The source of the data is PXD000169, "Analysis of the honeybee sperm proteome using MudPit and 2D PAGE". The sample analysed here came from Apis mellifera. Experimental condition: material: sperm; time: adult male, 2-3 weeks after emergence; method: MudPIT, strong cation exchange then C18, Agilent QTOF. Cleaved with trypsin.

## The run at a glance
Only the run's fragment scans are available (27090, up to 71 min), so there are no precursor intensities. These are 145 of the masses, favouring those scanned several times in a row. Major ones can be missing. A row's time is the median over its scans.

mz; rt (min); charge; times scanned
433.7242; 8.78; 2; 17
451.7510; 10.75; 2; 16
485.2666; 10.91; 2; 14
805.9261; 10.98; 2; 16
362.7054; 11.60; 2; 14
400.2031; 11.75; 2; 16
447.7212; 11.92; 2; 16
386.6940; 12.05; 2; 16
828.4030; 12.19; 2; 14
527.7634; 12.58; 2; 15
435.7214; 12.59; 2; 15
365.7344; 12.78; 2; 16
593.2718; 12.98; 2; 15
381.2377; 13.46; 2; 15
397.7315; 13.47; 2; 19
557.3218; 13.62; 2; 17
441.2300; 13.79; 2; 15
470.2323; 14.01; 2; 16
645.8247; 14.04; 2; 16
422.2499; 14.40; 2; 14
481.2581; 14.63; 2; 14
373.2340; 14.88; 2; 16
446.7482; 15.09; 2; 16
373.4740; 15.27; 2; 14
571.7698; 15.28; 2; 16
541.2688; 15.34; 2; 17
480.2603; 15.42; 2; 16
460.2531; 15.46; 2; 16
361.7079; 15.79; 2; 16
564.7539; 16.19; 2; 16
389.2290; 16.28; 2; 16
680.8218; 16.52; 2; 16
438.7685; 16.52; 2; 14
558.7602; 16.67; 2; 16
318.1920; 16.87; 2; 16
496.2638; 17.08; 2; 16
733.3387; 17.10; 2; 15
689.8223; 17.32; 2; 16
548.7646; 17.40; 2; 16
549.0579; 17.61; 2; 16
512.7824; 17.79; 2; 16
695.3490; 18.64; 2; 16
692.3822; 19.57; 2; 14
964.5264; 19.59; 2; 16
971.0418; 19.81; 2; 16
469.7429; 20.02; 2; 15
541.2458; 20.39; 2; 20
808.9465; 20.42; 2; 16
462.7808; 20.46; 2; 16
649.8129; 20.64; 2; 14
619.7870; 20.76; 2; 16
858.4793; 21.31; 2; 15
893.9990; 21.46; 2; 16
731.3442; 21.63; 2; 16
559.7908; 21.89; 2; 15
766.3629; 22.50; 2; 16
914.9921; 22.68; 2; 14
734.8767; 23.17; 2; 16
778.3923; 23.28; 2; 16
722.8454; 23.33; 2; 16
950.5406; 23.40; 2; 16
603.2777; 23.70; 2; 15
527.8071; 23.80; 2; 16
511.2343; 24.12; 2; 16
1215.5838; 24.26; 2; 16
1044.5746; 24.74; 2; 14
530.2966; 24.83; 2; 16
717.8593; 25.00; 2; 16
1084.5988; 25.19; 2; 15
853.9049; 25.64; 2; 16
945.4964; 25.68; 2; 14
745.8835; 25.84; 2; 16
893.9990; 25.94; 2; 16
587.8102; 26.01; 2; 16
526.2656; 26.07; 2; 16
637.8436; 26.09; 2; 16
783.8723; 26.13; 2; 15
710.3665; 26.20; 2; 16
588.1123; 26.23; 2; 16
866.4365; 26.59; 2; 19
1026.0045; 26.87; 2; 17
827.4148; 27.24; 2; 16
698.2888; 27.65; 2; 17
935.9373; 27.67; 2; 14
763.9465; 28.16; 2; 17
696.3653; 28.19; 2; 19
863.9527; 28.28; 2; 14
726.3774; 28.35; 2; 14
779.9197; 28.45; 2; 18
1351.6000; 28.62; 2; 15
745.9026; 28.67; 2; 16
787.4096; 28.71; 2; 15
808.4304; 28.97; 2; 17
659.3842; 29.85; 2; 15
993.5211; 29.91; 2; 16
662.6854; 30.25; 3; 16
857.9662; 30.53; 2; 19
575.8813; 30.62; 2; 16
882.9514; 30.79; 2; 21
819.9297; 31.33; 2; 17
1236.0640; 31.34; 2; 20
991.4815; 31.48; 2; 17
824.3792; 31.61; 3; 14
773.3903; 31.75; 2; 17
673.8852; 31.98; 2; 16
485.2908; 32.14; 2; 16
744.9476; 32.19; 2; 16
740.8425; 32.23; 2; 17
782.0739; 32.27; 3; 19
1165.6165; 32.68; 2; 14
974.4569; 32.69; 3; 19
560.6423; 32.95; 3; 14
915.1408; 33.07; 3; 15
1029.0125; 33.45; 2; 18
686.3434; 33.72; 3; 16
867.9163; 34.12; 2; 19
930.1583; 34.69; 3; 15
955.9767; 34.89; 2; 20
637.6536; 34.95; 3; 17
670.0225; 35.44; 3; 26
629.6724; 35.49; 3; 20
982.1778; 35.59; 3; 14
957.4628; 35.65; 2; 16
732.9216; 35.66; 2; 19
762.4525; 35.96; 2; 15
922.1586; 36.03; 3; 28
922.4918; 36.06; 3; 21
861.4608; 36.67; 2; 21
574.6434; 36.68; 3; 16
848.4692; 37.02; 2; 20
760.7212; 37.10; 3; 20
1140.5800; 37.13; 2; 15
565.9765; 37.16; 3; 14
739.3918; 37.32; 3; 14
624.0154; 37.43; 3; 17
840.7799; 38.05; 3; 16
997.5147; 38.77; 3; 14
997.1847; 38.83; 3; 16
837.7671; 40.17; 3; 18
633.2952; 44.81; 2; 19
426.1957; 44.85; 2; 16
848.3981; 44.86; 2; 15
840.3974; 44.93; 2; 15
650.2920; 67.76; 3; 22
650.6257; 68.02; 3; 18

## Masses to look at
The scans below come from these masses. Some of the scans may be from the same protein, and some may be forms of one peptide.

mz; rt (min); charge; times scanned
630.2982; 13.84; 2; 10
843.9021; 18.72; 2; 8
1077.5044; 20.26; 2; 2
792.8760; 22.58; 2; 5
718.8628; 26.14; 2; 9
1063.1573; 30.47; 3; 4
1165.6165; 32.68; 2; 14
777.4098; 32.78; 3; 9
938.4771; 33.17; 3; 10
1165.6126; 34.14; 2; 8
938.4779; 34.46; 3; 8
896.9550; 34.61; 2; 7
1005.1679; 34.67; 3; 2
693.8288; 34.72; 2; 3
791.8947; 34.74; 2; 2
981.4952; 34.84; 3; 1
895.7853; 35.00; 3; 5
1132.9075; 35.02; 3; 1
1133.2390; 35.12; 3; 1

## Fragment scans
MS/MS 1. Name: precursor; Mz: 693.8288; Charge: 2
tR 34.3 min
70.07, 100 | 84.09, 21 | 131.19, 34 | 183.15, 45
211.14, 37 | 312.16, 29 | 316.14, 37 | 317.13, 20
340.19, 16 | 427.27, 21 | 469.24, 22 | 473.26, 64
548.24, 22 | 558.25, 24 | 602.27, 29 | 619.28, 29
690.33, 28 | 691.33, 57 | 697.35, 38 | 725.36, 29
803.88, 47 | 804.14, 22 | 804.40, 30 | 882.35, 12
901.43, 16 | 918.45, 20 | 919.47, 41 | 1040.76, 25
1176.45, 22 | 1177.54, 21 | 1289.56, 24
Top hit: PLEEDIAWEER
Est. probability: 99%
Fragment annotation: {"70.07": "imm. P", "183.15": "a2", "211.14": "b2", "316.14": "internal WE", "340.19": "b3", "469.24": "b4", "602.27": "y4-NH3", "619.28": "y4", "690.33": "y5", "697.35": "b6", "901.43": "y7-NH3", "918.45": "y7", "1289.56": "y10"}

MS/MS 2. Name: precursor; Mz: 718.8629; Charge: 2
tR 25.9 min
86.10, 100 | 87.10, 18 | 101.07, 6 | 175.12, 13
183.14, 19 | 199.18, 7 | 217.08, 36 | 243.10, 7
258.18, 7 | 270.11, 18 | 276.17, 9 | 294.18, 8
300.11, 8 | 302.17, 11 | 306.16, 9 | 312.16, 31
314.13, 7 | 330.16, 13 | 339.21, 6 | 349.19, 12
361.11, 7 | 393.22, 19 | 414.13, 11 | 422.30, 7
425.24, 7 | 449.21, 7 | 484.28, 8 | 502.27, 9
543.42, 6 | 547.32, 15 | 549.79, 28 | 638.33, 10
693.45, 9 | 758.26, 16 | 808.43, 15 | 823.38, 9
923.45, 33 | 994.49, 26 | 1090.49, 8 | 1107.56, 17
Top hit: DTIIADFNQIMR
Est. probability: 99%
Fragment annotation: {"86.10": "imm. L/I", "101.07": "imm. Q", "175.12": "y1", "217.08": "b2", "302.17": "a3", "306.16": "y2", "312.16": "b3-H2O", "330.16": "b3", "425.24": "b4-H2O", "547.32": "y4", "808.43": "y6", "923.45": "y7", "994.49": "y8", "1107.56": "y9"}

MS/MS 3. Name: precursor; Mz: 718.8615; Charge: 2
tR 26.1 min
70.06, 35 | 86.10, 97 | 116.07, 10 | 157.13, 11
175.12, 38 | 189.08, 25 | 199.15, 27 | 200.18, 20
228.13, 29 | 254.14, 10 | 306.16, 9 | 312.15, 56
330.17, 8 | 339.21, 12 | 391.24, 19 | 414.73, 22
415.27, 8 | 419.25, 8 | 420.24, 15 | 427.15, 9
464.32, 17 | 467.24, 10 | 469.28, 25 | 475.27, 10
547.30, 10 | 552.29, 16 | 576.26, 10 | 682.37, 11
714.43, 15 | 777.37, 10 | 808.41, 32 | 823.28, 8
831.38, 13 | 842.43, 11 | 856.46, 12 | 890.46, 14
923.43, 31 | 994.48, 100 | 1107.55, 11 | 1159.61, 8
The same precursor as scan 2 and at about the same time. Shared peaks include that scan's b3, y1, y2, y6, y7, y8 and y9.
Top hit: DTIIADFNQIMR
Est. probability: 99%
Fragment annotation: {"86.10": "imm. L/I", "175.12": "y1", "306.16": "y2", "312.15": "b3-H2O", "330.17": "b3", "419.25": "y3", "547.30": "y4", "808.41": "y6", "923.43": "y7", "994.48": "y8", "1107.55": "y9"}

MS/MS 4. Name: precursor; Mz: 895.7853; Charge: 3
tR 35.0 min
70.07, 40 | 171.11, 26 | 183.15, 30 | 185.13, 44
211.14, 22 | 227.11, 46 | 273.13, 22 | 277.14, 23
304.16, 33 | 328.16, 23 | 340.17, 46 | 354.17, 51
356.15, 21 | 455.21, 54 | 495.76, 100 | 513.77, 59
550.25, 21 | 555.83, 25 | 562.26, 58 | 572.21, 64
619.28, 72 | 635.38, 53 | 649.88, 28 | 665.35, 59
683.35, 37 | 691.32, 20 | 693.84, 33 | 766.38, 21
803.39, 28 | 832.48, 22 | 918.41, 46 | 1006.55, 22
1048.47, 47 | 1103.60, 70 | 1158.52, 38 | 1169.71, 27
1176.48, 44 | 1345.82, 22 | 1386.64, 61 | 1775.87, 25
Top hit: PEEVPIEVPLPVPLEEDIAWEER
Est. probability: 90%
Fragment annotation: {"183.15": "internal PI-CO", "185.13": "internal IA", "211.14": "internal PI", "227.11": "b2", "304.16": "y2", "328.16": "a3", "356.15": "b3", "455.21": "b4", "619.28": "y4", "665.35": "b6", "693.84": "y11++", "803.39": "y6", "918.41": "y7", "1103.60": "b10", "1158.52": "y9-H2O", "1176.48": "y9", "1386.64": "y11", "1775.87": "y15-NH3"}

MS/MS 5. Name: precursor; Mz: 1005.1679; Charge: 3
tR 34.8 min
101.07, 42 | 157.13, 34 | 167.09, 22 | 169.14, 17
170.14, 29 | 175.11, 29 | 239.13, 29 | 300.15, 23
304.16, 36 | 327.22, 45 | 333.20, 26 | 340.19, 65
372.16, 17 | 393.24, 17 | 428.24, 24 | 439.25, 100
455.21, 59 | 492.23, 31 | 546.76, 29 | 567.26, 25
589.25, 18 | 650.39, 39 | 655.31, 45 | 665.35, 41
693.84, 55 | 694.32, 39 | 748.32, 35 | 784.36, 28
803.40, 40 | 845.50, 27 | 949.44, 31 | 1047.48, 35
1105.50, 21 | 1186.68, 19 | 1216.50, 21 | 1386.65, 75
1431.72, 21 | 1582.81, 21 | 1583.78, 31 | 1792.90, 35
Relative to scan 4, this peptide measures about 328.15 Da heavier. The peaks in common include scan 4's y2, y6, y11 and y11++.
Top hit: AEQPEEVPIEVPLPVPLEEDIAWEER
Est. probability: 60%
Fragment annotation: {"101.07": "imm. Q", "300.15": "internal DIA", "304.16": "y2", "439.25": "internal EVPI", "455.21": "internal PEEV", "665.35": "internal PEEVPI", "693.84": "y11++", "803.40": "y6", "1047.48": "y8", "1105.50": "b10-NH3", "1386.65": "y11", "1431.72": "b13", "1582.81": "y13", "1792.90": "y15"}

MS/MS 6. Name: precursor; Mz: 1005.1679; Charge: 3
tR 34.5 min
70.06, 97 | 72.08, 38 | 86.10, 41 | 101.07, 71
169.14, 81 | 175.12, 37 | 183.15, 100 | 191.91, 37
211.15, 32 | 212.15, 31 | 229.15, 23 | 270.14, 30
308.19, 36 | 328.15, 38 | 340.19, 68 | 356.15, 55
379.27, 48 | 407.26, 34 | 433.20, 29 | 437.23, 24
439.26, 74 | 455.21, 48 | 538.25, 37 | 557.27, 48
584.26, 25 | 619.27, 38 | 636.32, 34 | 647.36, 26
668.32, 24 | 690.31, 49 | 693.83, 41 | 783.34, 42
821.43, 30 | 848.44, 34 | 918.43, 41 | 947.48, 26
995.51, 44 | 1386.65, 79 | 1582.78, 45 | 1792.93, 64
Relative to scan 4, this peptide measures about 328.15 Da heavier. Recurring here: that scan's y4, y11 and y11++. Moved by the same mass: that scan's b4 to 783.34 (b7 here).
Top hit: AEQPEEVPIEVPLPVPLEEDIAWEER
Est. probability: 90%
Fragment annotation: {"70.06": "imm. P", "72.08": "imm. V", "101.07": "imm. Q", "175.12": "y1", "308.19": "internal PLP", "340.19": "internal PIE", "356.15": "internal PEE", "407.26": "internal VPLP", "433.20": "y3", "439.26": "internal EVPI", "455.21": "internal PEEV", "584.26": "internal PLEED", "619.27": "y4", "636.32": "y10-H2O++", "690.31": "y5", "693.83": "y11++", "783.34": "b7", "848.44": "y14++", "918.43": "y7", "1386.65": "y11", "1582.78": "y13", "1792.93": "y15"}

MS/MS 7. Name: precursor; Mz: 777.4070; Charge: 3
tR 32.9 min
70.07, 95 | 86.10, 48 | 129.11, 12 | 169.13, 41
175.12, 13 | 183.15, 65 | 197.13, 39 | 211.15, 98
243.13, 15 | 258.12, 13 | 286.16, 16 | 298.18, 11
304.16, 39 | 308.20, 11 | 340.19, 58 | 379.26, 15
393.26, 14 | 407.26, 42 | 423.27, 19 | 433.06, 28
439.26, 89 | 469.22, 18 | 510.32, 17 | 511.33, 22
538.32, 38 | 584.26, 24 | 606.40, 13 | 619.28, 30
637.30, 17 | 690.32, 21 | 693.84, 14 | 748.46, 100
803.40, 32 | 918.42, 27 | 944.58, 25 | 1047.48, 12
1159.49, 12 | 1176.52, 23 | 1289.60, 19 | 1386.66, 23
Compared with scan 4, this peptide measures about 355.13 Da lighter. Shared peaks include scan 4's y2, y4, y6, y7, y11 and y11++. Moved by the same mass: that scan's b10 to 748.46 (b7 here).
Top hit: VPIEVPLPVPLEEDIAWEER
Est. probability: 90%
Fragment annotation: {"70.07": "imm. P", "86.10": "imm. L/I", "169.13": "a2", "175.12": "y1", "197.13": "b2", "258.12": "internal AW", "286.16": "y2-H2O", "304.16": "y2", "340.19": "internal PIE", "407.26": "internal VPLP", "439.26": "b4", "538.32": "b5", "584.26": "internal PLEED", "619.28": "y4", "690.32": "y5", "693.84": "y11++", "748.46": "b7", "803.40": "y6", "918.42": "y7", "944.58": "b9", "1047.48": "y8", "1159.49": "y9-NH3", "1176.52": "y9", "1289.60": "y10", "1386.66": "y11"}

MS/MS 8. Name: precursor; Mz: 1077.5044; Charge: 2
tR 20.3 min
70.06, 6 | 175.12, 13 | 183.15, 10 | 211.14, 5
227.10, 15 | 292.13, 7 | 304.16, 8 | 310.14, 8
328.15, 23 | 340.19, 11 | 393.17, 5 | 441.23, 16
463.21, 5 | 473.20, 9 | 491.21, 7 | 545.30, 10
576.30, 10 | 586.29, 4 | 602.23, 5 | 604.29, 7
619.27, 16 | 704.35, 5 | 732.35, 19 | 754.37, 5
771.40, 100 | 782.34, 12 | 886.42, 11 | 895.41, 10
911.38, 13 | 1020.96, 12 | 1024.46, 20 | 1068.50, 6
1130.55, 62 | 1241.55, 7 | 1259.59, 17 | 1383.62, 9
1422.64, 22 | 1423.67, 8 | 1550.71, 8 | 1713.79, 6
Top hit: IPETYQYEPFDPEQLER
Est. probability: 99%
Fragment annotation: {"70.06": "imm. P", "175.12": "y1", "183.15": "a2", "211.14": "b2", "227.10": "internal PE", "292.13": "internal YQ", "304.16": "y2", "310.14": "internal PET-H2O", "328.15": "internal PET", "340.19": "b3", "393.17": "internal TYQ", "441.23": "b4", "491.21": "internal PETY", "545.30": "y4", "576.30": "a5", "586.29": "b5-H2O", "604.29": "b5", "619.27": "internal PETYQ", "704.35": "a6", "732.35": "b6", "754.37": "y6-NH3", "771.40": "y6", "782.34": "internal PETYQY", "886.42": "y7", "895.41": "b7", "1020.96": "y16++", "1024.46": "b8", "1068.50": "precursor-H2O++", "1130.55": "y9", "1259.59": "y10", "1383.62": "b11", "1422.64": "y11", "1423.67": "y11 isotope", "1550.71": "y12", "1713.79": "y13"}

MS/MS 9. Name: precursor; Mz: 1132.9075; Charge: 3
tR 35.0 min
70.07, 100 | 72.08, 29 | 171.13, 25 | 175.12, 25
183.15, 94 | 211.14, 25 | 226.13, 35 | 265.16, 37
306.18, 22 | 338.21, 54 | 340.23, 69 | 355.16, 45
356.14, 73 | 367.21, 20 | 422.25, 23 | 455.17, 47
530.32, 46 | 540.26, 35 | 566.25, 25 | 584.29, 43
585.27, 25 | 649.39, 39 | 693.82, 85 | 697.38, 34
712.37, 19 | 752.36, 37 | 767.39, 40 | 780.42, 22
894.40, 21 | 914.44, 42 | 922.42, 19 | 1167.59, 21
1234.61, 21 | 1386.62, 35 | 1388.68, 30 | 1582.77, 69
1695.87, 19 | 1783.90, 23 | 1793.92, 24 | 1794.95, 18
Against scan 6, the neutral mass is about 383.22 Da heavier. The peaks in common include scan 6's y1, y11, y11++ and y13.
Top hit: LQAAAEQPEEVPIEVPLPVPLEEDIAWEER
Est. probability: 60%
Fragment annotation: {"70.07": "imm. P", "72.08": "imm. V", "175.12": "y1", "355.16": "internal EQP", "356.14": "internal PEE", "367.21": "b4-NH3", "584.29": "b6", "649.39": "internal PIEVPL", "693.82": "y11++", "712.37": "b7", "1386.62": "y11", "1582.77": "y13", "1695.87": "y14"}

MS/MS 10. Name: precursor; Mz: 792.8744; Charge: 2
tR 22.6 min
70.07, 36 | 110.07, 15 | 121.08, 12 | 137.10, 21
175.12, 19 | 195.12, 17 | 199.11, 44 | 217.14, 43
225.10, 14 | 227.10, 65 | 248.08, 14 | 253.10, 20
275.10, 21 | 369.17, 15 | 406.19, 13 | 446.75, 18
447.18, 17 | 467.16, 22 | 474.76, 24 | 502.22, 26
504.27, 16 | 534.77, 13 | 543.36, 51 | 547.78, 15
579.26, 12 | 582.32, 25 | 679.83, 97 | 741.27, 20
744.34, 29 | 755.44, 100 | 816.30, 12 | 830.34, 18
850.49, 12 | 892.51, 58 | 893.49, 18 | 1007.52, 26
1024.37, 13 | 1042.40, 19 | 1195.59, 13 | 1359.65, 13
Top hit: PEYGMDHPDIIAAR
Est. probability: 99%
Fragment annotation: {"70.07": "imm. P", "110.07": "imm. H", "175.12": "y1", "199.11": "a2", "227.10": "b2", "446.75": "y8++", "447.18": "b4", "467.16": "internal YGMD", "504.27": "y9++", "543.36": "y5", "679.83": "y12++", "744.34": "y13++", "755.44": "y7", "830.34": "b7", "892.51": "y8", "1007.52": "y9", "1024.37": "b9-H2O", "1042.40": "b9", "1195.59": "y11"}

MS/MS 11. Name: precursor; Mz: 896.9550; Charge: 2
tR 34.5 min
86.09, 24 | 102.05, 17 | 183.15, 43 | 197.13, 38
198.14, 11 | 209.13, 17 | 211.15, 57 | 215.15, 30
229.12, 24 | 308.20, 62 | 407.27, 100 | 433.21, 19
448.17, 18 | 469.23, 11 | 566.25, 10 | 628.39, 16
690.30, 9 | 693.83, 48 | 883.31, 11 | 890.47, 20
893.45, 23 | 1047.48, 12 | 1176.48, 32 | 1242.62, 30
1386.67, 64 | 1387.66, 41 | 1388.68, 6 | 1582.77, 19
Relative to scan 7, the neutral mass is about 537.30 Da lighter. The peaks in common include that scan's y5, y8, y11 and y11++. Moved by the same mass: scan 7's b7 to 211.15 (b2 here).
Top hit: PLPVPLEEDIAWEER
Est. probability: 99%
Fragment annotation: {"183.15": "a2", "197.13": "internal PV", "211.15": "b2", "229.12": "internal DI", "308.20": "b3", "407.27": "b4", "433.21": "y3", "469.23": "internal PLEE", "690.30": "y5", "693.83": "y11++", "1047.48": "y8", "1176.48": "y9", "1386.67": "y11", "1387.66": "y11 isotope", "1388.68": "y11 2nd isotope", "1582.77": "y13"}

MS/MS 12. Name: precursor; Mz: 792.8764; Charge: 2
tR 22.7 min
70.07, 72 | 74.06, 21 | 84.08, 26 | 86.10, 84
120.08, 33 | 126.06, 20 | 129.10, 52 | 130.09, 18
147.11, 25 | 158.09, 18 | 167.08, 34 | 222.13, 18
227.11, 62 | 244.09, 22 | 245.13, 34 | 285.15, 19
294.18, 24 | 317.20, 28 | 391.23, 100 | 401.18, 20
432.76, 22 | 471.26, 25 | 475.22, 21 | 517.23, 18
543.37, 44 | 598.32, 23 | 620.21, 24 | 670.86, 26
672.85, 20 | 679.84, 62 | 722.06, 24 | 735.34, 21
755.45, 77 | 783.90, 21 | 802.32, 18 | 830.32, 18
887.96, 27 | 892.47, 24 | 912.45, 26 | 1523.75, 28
The same precursor as scan 10 and at about the same time. Recurring here: scan 10's b7, y5, y7 and y12++.
Top hit: PEYGMDHPDIIAAR
Est. probability: 85%
Fragment annotation: {"86.10": "imm. L/I", "158.09": "y1-NH3", "227.11": "b2", "317.20": "y3", "543.37": "y5", "679.84": "y12++", "735.34": "y13-H2O++", "755.45": "y7", "783.90": "precursor-H2O++", "802.32": "a7", "830.32": "b7"}

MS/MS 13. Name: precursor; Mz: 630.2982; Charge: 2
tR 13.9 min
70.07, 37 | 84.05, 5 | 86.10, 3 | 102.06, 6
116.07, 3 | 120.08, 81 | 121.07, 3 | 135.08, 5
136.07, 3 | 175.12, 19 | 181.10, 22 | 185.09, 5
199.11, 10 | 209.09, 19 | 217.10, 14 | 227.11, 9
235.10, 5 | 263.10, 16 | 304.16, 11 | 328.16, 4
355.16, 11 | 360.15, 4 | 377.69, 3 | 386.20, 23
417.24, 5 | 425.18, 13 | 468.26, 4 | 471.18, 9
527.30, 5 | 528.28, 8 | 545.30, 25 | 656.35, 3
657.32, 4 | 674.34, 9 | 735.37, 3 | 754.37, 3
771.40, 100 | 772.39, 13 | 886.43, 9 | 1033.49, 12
Relative to scan 8, the neutral mass is about 894.41 Da lighter. The peaks in common include that scan's y1, y2, y4, y6 and y7.
Top hit: EPFDPEQLER
Est. probability: 99%
Fragment annotation: {"70.07": "imm. P", "84.05": "imm. E-H2O", "86.10": "imm. L/I", "102.06": "imm. E", "120.08": "imm. F", "175.12": "y1", "199.11": "a2", "209.09": "b2-H2O", "227.11": "b2", "235.10": "internal FD-CO", "263.10": "internal FD", "304.16": "y2", "355.16": "internal PEQ", "360.15": "internal PFD", "377.69": "y6-NH3++", "386.20": "y6++", "417.24": "y3", "471.18": "b4-H2O", "527.30": "y4-H2O", "528.28": "y4-NH3", "545.30": "y4", "657.32": "y5-NH3", "674.34": "y5", "754.37": "y6-NH3", "771.40": "y6", "772.39": "y6 isotope", "886.43": "y7", "1033.49": "y8"}

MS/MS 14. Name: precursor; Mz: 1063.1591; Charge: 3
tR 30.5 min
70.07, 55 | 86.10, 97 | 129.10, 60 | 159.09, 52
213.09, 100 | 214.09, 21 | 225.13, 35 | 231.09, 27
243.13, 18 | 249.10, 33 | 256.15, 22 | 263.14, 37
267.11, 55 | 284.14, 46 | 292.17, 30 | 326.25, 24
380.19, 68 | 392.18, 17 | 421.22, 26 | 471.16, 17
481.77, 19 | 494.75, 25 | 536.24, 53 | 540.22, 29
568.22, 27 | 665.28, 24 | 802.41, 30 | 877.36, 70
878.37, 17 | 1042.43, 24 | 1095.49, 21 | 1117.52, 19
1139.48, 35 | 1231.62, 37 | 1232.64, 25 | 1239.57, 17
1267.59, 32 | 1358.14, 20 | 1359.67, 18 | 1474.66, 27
Top hit: EHLPPDLWELEDPWYKPPPEDEPDLM
Est. probability: 90%
Fragment annotation: {"70.07": "imm. P", "86.10": "imm. L/I", "249.10": "b2-H2O", "263.14": "y2", "267.11": "b2", "292.17": "internal PPP", "380.19": "b3", "494.75": "b8++", "536.24": "internal PPPED", "568.22": "internal PPEDE", "665.28": "internal PPPEDE", "802.41": "b7", "1042.43": "y9", "1117.52": "b9", "1139.48": "y10", "1267.59": "y11", "1359.67": "b11", "1474.66": "b12"}

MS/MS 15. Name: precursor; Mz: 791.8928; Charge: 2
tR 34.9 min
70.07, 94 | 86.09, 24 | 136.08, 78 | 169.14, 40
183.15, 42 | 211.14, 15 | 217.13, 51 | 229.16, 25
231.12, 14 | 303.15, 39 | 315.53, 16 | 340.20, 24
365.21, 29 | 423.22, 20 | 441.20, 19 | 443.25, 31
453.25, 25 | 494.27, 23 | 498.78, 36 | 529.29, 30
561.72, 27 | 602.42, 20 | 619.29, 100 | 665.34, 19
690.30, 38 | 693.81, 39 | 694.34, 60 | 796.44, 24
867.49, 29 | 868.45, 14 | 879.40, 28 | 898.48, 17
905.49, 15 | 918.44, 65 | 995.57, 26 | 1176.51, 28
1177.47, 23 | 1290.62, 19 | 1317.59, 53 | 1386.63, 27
Compared with scan 7, this peptide measures about 747.43 Da lighter. Recurring here: scan 7's y4, y5, y7, y9 and y11.
Top hit: PVPLEEDIAWEER
Est. probability: 75%
Fragment annotation: {"70.07": "imm. P", "86.09": "imm. L/I", "169.14": "a2", "619.29": "y4", "665.34": "b6", "690.30": "y5", "693.81": "y11++", "918.44": "y7", "1176.51": "y9", "1386.63": "y11"}

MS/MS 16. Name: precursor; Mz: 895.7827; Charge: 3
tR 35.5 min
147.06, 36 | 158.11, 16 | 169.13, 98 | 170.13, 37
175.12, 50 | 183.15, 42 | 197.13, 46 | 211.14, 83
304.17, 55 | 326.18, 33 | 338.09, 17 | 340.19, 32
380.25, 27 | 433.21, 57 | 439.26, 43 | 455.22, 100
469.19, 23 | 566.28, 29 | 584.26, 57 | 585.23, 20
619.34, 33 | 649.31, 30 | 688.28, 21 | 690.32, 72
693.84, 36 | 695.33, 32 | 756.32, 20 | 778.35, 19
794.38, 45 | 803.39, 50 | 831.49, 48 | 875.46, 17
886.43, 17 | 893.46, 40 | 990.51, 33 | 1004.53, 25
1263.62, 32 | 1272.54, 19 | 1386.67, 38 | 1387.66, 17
The same precursor as scan 4 and at about the same time. The peaks in common include scan 4's b4, y2, y6 and y11++.
Top hit: PEEVPIEVPLPVPLEEDIAWEER
Est. probability: 90%
Fragment annotation: {"175.12": "y1", "304.17": "y2", "326.18": "internal EVP", "433.21": "y3", "439.26": "internal EVPI", "455.22": "b4", "584.26": "internal PLEED", "690.32": "y5", "693.84": "y11++", "794.38": "b7", "803.39": "y6", "875.46": "b8-H2O", "893.46": "b8", "990.51": "b9", "1272.54": "y10-NH3", "1386.67": "y11", "1387.66": "y11 isotope"}

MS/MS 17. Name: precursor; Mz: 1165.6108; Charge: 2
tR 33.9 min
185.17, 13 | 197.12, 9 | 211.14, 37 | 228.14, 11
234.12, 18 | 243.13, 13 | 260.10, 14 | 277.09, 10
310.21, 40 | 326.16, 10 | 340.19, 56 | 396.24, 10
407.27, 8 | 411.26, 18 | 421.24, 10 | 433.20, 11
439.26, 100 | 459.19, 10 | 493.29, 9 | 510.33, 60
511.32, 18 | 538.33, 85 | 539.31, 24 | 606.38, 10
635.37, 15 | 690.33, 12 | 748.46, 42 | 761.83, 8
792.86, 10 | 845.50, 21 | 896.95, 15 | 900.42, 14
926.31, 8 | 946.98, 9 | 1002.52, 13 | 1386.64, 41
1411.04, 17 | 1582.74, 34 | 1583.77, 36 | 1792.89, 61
The same neutral mass as scan 7, in a different charge state. Shared peaks include that scan's b4, b5, b7, y5 and y11.
Top hit: VPIEVPLPVPLEEDIAWEER
Est. probability: 90%
Fragment annotation: {"197.12": "b2", "211.14": "internal PI", "243.13": "internal IE", "310.21": "b3", "340.19": "internal PIE", "407.27": "internal VPLP", "411.26": "a4", "421.24": "b4-H2O", "433.20": "y3", "439.26": "b4", "510.33": "a5", "538.33": "b5", "635.37": "b6", "690.33": "y5", "748.46": "b7", "845.50": "b8", "896.95": "y15++", "900.42": "y7-H2O", "1386.64": "y11", "1582.74": "y13", "1583.77": "y13 isotope", "1792.89": "y15"}

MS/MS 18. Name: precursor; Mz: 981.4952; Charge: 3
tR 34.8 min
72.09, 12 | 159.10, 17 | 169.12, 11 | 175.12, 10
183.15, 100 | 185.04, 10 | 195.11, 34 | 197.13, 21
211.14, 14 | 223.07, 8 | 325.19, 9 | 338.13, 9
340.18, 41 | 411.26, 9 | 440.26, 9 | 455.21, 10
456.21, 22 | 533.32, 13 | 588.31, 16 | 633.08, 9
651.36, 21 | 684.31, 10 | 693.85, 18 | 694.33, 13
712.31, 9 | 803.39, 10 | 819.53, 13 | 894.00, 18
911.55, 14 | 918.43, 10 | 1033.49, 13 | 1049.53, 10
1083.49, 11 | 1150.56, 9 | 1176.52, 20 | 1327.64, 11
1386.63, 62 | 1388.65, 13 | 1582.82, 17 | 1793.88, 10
Relative to scan 6, this peptide measures about 71.02 Da lighter. Recurring here: scan 6's y1, y7, y11 and y11++. Moved by the same mass: that scan's b7 to 712.31 (b6 here).
Top hit: EQPEEVPIEVPLPVPLEEDIAWEER
Est. probability: 90%
Fragment annotation: {"175.12": "y1", "338.13": "b3-NH3", "340.18": "internal PIE", "455.21": "internal PEEV", "693.85": "y11++", "694.33": "b6-H2O", "712.31": "b6", "803.39": "y6", "918.43": "y7", "1033.49": "b9-H2O", "1150.56": "b10", "1176.52": "y9", "1386.63": "y11", "1582.82": "y13"}

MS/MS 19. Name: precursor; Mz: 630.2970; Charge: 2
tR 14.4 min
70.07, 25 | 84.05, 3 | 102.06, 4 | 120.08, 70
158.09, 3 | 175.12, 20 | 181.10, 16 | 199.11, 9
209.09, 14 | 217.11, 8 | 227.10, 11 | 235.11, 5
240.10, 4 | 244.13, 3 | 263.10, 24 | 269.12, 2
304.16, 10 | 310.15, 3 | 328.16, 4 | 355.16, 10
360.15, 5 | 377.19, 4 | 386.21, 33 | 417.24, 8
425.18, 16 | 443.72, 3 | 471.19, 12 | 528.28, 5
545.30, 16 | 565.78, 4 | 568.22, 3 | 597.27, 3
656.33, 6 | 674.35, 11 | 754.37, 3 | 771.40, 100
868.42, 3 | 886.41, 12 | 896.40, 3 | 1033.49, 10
The same precursor as scan 13. The peaks in common include scan 13's y2, y3, y4, y5, y6, y6++, y7 and y8.
Top hit: EPFDPEQLER
Est. probability: 99%
Fragment annotation: {"70.07": "imm. P", "102.06": "a1", "120.08": "imm. F", "158.09": "y1-NH3", "175.12": "y1", "199.11": "a2", "209.09": "b2-H2O", "227.10": "b2", "235.11": "internal FD-CO", "263.10": "internal FD", "304.16": "y2", "355.16": "internal PEQ", "360.15": "internal PFD", "377.19": "y6-H2O++", "386.21": "y6++", "417.24": "y3", "443.72": "y7++", "471.19": "b4-H2O", "528.28": "y4-NH3", "545.30": "y4", "565.78": "y9++", "568.22": "b5-H2O", "656.33": "y5-H2O", "674.35": "y5", "754.37": "y6-NH3", "771.40": "y6", "868.42": "y7-H2O", "886.41": "y7", "1033.49": "y8"}

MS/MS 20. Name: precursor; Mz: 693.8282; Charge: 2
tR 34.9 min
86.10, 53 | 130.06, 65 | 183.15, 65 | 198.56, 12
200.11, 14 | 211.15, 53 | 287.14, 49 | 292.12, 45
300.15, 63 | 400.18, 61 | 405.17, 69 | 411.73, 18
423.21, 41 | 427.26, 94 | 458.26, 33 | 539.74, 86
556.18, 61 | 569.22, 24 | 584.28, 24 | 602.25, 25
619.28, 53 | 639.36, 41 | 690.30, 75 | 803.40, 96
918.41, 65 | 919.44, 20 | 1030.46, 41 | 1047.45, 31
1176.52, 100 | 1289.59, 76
Compared with scan 11, the neutral mass is about 406.25 Da lighter. Recurring here: scan 11's b2 and y5. Shifted by that mass: scan 11's y13 to 1176.52 (y9 here).
Top hit: PLEEDIAWEER
Est. probability: 99%
Fragment annotation: {"86.10": "imm. L/I", "183.15": "a2", "211.15": "b2", "287.14": "y2-NH3", "300.15": "internal DIA", "602.25": "y4-NH3", "619.28": "y4", "690.30": "y5", "803.40": "y6", "918.41": "y7", "1030.46": "y8-NH3", "1047.45": "y8", "1176.52": "y9", "1289.59": "y10"}

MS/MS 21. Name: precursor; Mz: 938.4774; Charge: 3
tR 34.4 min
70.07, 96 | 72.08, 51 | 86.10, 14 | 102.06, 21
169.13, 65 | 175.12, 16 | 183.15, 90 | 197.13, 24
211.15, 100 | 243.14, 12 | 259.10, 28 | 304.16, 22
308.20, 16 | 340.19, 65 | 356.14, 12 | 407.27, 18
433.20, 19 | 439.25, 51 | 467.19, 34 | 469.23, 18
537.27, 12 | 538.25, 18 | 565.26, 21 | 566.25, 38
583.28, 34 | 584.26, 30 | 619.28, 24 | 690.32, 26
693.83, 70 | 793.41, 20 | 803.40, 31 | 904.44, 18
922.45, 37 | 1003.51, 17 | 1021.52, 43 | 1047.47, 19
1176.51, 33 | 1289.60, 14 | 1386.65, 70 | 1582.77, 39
Relative to scan 4, the neutral mass is about 128.08 Da heavier. The peaks in common include that scan's y2, y4, y6, y11 and y11++. Moved by the same mass: scan 4's b4 to 583.28 (b5 here), b6 to 793.41 (b7 here).
Top hit: QPEEVPIEVPLPVPLEEDIAWEER
Est. probability: 99%
Fragment annotation: {"70.07": "imm. P", "72.08": "imm. V", "86.10": "imm. L/I", "102.06": "imm. E", "169.13": "internal VP-CO", "175.12": "y1", "183.15": "internal PI-CO", "197.13": "internal VP", "211.15": "internal PI", "259.10": "internal EE", "304.16": "y2", "340.19": "internal PIE", "356.14": "internal PEE", "407.27": "internal VPLP", "433.20": "y3", "439.25": "internal EVPI", "469.23": "internal PLEE", "565.26": "b5-H2O", "566.25": "b5-NH3", "583.28": "b5", "584.26": "internal PLEED", "619.28": "y4", "690.32": "y5", "693.83": "y11++", "793.41": "b7", "803.40": "y6", "904.44": "b8-H2O", "922.45": "b8", "1003.51": "b9-H2O", "1021.52": "b9", "1047.47": "y8", "1176.51": "y9", "1289.60": "y10", "1386.65": "y11", "1582.77": "y13"}

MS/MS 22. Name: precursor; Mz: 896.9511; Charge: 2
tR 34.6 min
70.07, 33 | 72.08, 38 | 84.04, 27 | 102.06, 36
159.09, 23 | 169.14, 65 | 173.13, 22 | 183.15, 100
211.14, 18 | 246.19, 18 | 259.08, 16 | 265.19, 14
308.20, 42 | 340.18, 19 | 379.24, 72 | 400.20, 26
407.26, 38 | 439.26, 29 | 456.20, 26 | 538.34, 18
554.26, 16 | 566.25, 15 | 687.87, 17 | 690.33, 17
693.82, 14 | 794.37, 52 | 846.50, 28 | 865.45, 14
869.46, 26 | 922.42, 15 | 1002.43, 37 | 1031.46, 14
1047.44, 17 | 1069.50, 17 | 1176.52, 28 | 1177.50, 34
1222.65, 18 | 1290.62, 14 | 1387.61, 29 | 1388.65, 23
The same precursor as scan 11 and at about the same time. Recurring here: that scan's b2, b3, b4 and y11++.
Top hit: PLPVPLEEDIAWEER
Est. probability: 80%
Fragment annotation: {"70.07": "imm. P", "84.04": "imm. E-H2O", "159.09": "imm. W", "183.15": "a2", "211.14": "b2", "308.20": "b3", "407.26": "b4", "690.33": "y5", "693.82": "y11++", "1047.44": "y8", "1176.52": "y9", "1177.50": "y9 isotope"}

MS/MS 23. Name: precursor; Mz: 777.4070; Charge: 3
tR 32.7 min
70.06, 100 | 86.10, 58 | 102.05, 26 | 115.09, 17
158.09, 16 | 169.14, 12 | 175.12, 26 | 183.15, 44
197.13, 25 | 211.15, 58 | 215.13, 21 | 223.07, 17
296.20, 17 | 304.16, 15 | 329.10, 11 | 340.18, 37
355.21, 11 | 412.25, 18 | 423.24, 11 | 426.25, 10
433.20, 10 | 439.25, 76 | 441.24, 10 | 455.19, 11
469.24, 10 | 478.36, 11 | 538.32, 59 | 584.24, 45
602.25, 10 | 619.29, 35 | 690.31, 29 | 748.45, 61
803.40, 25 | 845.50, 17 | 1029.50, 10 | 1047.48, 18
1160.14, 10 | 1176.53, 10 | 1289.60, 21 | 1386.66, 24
Same precursor as scan 7 and at about the same time. The peaks in common include that scan's y2, y4, y5, y6, y8, y9, y10 and y11.
Top hit: VPIEVPLPVPLEEDIAWEER
Est. probability: 90%
Fragment annotation: {"70.06": "imm. P", "86.10": "imm. L/I", "158.09": "y1-NH3", "169.14": "a2", "175.12": "y1", "183.15": "internal PI-CO", "197.13": "b2", "211.15": "internal PI", "304.16": "y2", "340.18": "internal PIE", "433.20": "y3", "439.25": "b4", "538.32": "b5", "602.25": "y4-NH3", "619.29": "y4", "690.31": "y5", "748.45": "b7", "803.40": "y6", "845.50": "b8", "1029.50": "y8-H2O", "1047.48": "y8", "1176.53": "y9", "1289.60": "y10", "1386.66": "y11"}

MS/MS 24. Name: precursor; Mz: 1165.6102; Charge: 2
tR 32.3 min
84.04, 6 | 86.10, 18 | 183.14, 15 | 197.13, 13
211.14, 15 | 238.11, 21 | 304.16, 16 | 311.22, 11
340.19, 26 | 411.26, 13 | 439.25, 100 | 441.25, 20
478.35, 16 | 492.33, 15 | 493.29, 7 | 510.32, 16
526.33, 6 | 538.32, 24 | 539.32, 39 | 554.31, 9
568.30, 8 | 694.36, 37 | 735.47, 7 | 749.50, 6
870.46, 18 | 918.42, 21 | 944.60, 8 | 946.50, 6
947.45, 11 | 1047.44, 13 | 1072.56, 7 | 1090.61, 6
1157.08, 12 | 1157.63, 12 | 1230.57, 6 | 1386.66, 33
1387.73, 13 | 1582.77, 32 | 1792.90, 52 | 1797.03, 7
The same precursor as scan 17, but 2 min earlier. Recurring here: that scan's b4, b5, y11, y13 and y15.
Top hit: VPIEVPLPVPLEEDIAWEER
Est. probability: 90%
Fragment annotation: {"84.04": "imm. E-H2O", "86.10": "imm. L/I", "197.13": "b2", "211.14": "internal PI", "304.16": "y2", "340.19": "internal PIE", "411.26": "a4", "439.25": "b4", "538.32": "b5", "918.42": "y7", "944.60": "b9", "946.50": "y16++", "1157.08": "precursor-NH3++", "1386.66": "y11", "1582.77": "y13", "1792.90": "y15"}

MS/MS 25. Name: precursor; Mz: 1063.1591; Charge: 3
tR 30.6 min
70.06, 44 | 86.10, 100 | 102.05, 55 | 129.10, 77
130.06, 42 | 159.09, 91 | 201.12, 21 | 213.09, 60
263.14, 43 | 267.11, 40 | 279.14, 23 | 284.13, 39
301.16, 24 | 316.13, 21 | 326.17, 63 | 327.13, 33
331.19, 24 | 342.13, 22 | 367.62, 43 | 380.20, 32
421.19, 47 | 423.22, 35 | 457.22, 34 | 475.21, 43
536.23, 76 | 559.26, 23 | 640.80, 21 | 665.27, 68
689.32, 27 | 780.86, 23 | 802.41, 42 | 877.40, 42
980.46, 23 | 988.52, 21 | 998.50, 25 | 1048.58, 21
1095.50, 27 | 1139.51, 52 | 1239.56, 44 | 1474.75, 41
The same precursor as scan 14 and at about the same time. Shared peaks include scan 14's b2, b3, b7 and y2.
Top hit: EHLPPDLWELEDPWYKPPPEDEPDLM
Est. probability: 90%
Fragment annotation: {"86.10": "imm. L/I", "102.05": "a1", "159.09": "imm. W", "263.14": "y2", "267.11": "b2", "326.17": "internal PDL", "342.13": "internal EDP", "380.20": "b3", "457.22": "y4-H2O", "475.21": "y4", "536.23": "internal PPPED", "559.26": "b9++", "665.27": "internal PPPEDE", "689.32": "b6", "802.41": "b7", "988.52": "b8", "1139.51": "y10"}

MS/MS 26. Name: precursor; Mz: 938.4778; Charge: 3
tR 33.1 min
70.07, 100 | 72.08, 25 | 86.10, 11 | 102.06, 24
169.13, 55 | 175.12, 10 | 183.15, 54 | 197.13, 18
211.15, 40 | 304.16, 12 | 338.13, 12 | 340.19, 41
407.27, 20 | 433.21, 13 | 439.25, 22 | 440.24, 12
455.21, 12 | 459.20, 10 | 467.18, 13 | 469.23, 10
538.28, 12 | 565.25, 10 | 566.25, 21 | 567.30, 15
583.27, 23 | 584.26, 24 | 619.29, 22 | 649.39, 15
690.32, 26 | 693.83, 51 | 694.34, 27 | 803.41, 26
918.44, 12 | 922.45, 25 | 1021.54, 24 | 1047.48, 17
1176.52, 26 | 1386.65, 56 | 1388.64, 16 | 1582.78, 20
Same precursor as scan 21. Shared peaks include scan 21's y3, y4, y5, y6, y8, y9, y11 and y13.
Top hit: QPEEVPIEVPLPVPLEEDIAWEER
Est. probability: 99%
Fragment annotation: {"70.07": "imm. P", "72.08": "imm. V", "86.10": "imm. L/I", "102.06": "imm. E", "169.13": "internal VP-CO", "175.12": "y1", "183.15": "internal PI-CO", "197.13": "internal VP", "211.15": "internal PI", "304.16": "y2", "338.13": "b3-NH3", "340.19": "internal PIE", "407.27": "internal VPLP", "433.21": "y3", "439.25": "internal EVPI", "455.21": "internal PEEV", "467.18": "b4-NH3", "469.23": "internal PLEE", "566.25": "b5-NH3", "583.27": "b5", "584.26": "internal PLEED", "619.29": "y4", "649.39": "internal PIEVPL", "690.32": "y5", "803.41": "y6", "918.44": "y7", "922.45": "b8", "1047.48": "y8", "1176.52": "y9", "1386.65": "y11", "1582.78": "y13"}

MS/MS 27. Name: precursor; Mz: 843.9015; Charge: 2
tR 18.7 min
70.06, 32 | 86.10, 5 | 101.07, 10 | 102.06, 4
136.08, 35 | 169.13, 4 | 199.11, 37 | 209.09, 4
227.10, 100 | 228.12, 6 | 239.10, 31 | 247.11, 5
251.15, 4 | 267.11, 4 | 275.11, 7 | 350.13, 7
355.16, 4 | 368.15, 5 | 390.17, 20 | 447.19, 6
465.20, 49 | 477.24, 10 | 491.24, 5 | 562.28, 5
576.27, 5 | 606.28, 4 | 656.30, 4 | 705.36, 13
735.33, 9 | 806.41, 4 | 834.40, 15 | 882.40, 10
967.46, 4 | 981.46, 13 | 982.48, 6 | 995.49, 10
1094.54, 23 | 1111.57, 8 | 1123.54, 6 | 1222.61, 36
Top hit: VPELHEEFLQPEYG
Est. probability: 99%
Fragment annotation: {"70.06": "imm. P", "86.10": "imm. L/I", "101.07": "imm. Q", "102.06": "imm. E", "136.08": "imm. Y", "169.13": "a2", "199.11": "internal PE-CO", "209.09": "internal PE-H2O", "227.10": "internal PE", "239.10": "y2", "251.15": "internal LH", "267.11": "internal HE", "350.13": "y3-H2O", "355.16": "internal QPE", "368.15": "y3", "390.17": "internal PEY", "447.19": "y4-H2O", "465.20": "y4", "477.24": "internal PELH", "491.24": "b8++", "606.28": "internal PELHE", "705.36": "b6", "735.33": "internal PELHEE", "806.41": "b13++", "834.40": "b7", "981.46": "b8", "982.48": "y8", "1094.54": "b9", "1222.61": "b10"}

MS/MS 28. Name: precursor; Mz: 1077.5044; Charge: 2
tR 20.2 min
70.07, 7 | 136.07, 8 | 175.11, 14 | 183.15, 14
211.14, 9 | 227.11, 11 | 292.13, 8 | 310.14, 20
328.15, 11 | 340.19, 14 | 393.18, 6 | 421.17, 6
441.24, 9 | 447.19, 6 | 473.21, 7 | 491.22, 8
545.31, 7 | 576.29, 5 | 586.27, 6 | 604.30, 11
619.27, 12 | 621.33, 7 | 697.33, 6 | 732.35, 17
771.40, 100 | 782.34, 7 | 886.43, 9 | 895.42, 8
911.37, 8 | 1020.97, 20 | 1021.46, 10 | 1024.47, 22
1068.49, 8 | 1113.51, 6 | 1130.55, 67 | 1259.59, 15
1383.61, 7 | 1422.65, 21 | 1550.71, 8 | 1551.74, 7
Same precursor as scan 8 and at about the same time. The peaks in common include that scan's y4, y6, y7, y9, y10, y11, y12 and y16++.
Top hit: IPETYQYEPFDPEQLER
Est. probability: 99%
Fragment annotation: {"70.07": "imm. P", "175.11": "y1", "183.15": "a2", "211.14": "b2", "227.11": "internal PE", "292.13": "internal YQ", "310.14": "internal PET-H2O", "328.15": "internal PET", "340.19": "b3", "393.18": "internal TYQ", "421.17": "internal QYE", "441.24": "b4", "491.22": "internal PETY", "545.31": "y4", "586.27": "b5-H2O", "604.30": "b5", "619.27": "internal PETYQ", "732.35": "b6", "771.40": "y6", "782.34": "internal PETYQY", "886.43": "y7", "895.42": "b7", "1020.97": "y16++", "1021.46": "y16++ isotope", "1024.47": "b8", "1068.49": "precursor-H2O++", "1113.51": "y9-NH3", "1130.55": "y9", "1259.59": "y10", "1383.61": "b11", "1422.65": "y11", "1550.71": "y12", "1551.74": "y12 isotope"}

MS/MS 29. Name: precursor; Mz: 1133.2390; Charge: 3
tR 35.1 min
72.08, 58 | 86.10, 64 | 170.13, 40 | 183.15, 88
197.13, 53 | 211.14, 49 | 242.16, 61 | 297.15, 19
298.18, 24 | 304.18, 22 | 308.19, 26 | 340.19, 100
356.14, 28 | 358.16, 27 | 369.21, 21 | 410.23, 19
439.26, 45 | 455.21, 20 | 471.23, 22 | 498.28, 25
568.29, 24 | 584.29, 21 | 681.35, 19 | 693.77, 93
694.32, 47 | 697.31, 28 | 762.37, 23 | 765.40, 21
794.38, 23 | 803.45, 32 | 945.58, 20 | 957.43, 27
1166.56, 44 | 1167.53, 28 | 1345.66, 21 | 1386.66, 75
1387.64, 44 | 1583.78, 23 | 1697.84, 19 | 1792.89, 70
Top hit: LQAAAEQPEEVPIEVPLPVPLEEDIAWEER via the M+1 peak
Est. probability: 50%
Also possible: LQAAAEQ[Deamidated]PEEVPIEVPLPVPLEEDIAWEER (10%)
The 1 Da shift has two readings: isotope or deamidation.
Fragment annotation for the leading candidate: {"72.08": "imm. V", "86.10": "imm. L/I", "242.16": "b2", "308.19": "internal PLP", "356.14": "internal PEE", "358.16": "internal EEV", "439.26": "internal EVPI", "455.21": "internal PEEV", "584.29": "b6", "694.32": "b7-H2O", "1166.56": "b11", "1386.66": "y11", "1792.89": "y15"}

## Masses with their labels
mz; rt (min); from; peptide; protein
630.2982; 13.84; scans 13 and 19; EPFDPEQLER; Protein app1-like (A0A7M7MU02)
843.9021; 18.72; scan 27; VPELHEEFLQPEYG; Protein app1-like (A0A7M7MU02)
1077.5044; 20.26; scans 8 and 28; IPETYQYEPFDPEQLER; Protein app1-like (A0A7M7MU02)
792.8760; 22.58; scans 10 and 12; PEYGMDHPDIIAAR; Protein app1-like (A0A7M7MU02)
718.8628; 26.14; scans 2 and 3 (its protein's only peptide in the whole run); DTIIADFNQIMR; Uncharacterized protein LOC726343 (A0A7M7M0Q4) (rests on one peptide)
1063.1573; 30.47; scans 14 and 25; EHLPPDLWELEDPWYKPPPEDEPDLM; Protein app1-like (A0A7M7MU02)
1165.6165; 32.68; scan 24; VPIEVPLPVPLEEDIAWEER; Protein app1-like (A0A7M7MU02)
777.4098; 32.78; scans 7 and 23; VPIEVPLPVPLEEDIAWEER; Protein app1-like (A0A7M7MU02)
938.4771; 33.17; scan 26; QPEEVPIEVPLPVPLEEDIAWEER; Protein app1-like (A0A7M7MU02)
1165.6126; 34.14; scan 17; VPIEVPLPVPLEEDIAWEER; Protein app1-like (A0A7M7MU02)
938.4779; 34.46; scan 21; QPEEVPIEVPLPVPLEEDIAWEER; Protein app1-like (A0A7M7MU02)
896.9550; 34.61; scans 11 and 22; PLPVPLEEDIAWEER; Protein app1-like (A0A7M7MU02)
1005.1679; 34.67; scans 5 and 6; AEQPEEVPIEVPLPVPLEEDIAWEER; Protein app1-like (A0A7M7MU02)
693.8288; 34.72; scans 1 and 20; PLEEDIAWEER; Protein app1-like (A0A7M7MU02)
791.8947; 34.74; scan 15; PVPLEEDIAWEER (uncertain); Protein app1-like (A0A7M7MU02), if the peptide is right
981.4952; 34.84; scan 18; EQPEEVPIEVPLPVPLEEDIAWEER; Protein app1-like (A0A7M7MU02)
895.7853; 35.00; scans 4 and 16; PEEVPIEVPLPVPLEEDIAWEER; Protein app1-like (A0A7M7MU02)
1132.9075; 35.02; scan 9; LQAAAEQPEEVPIEVPLPVPLEEDIAWEER (uncertain); Protein app1-like (A0A7M7MU02), if the peptide is right
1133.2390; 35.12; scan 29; LQAAAEQPEEVPIEVPLPVPLEEDIAWEER via the M+1 peak (only a guess); Protein app1-like (A0A7M7MU02), if the peptide is right

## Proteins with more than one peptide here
- Scans 1, 4, 6, 7, 8, 10, 11, 12, 13, 14, 16, 17, 18, 19, 20, 21, 23, 24, 25, 26, 27 and 28: 12 peptides of Protein app1-like (LOC113219250, A0A7M7MU02). These scans cover residues 291-314, 347-372, 387-403 and 423-448 of its 456 residues. Scans 5, 9, 15, 22 and 29 may belong here too.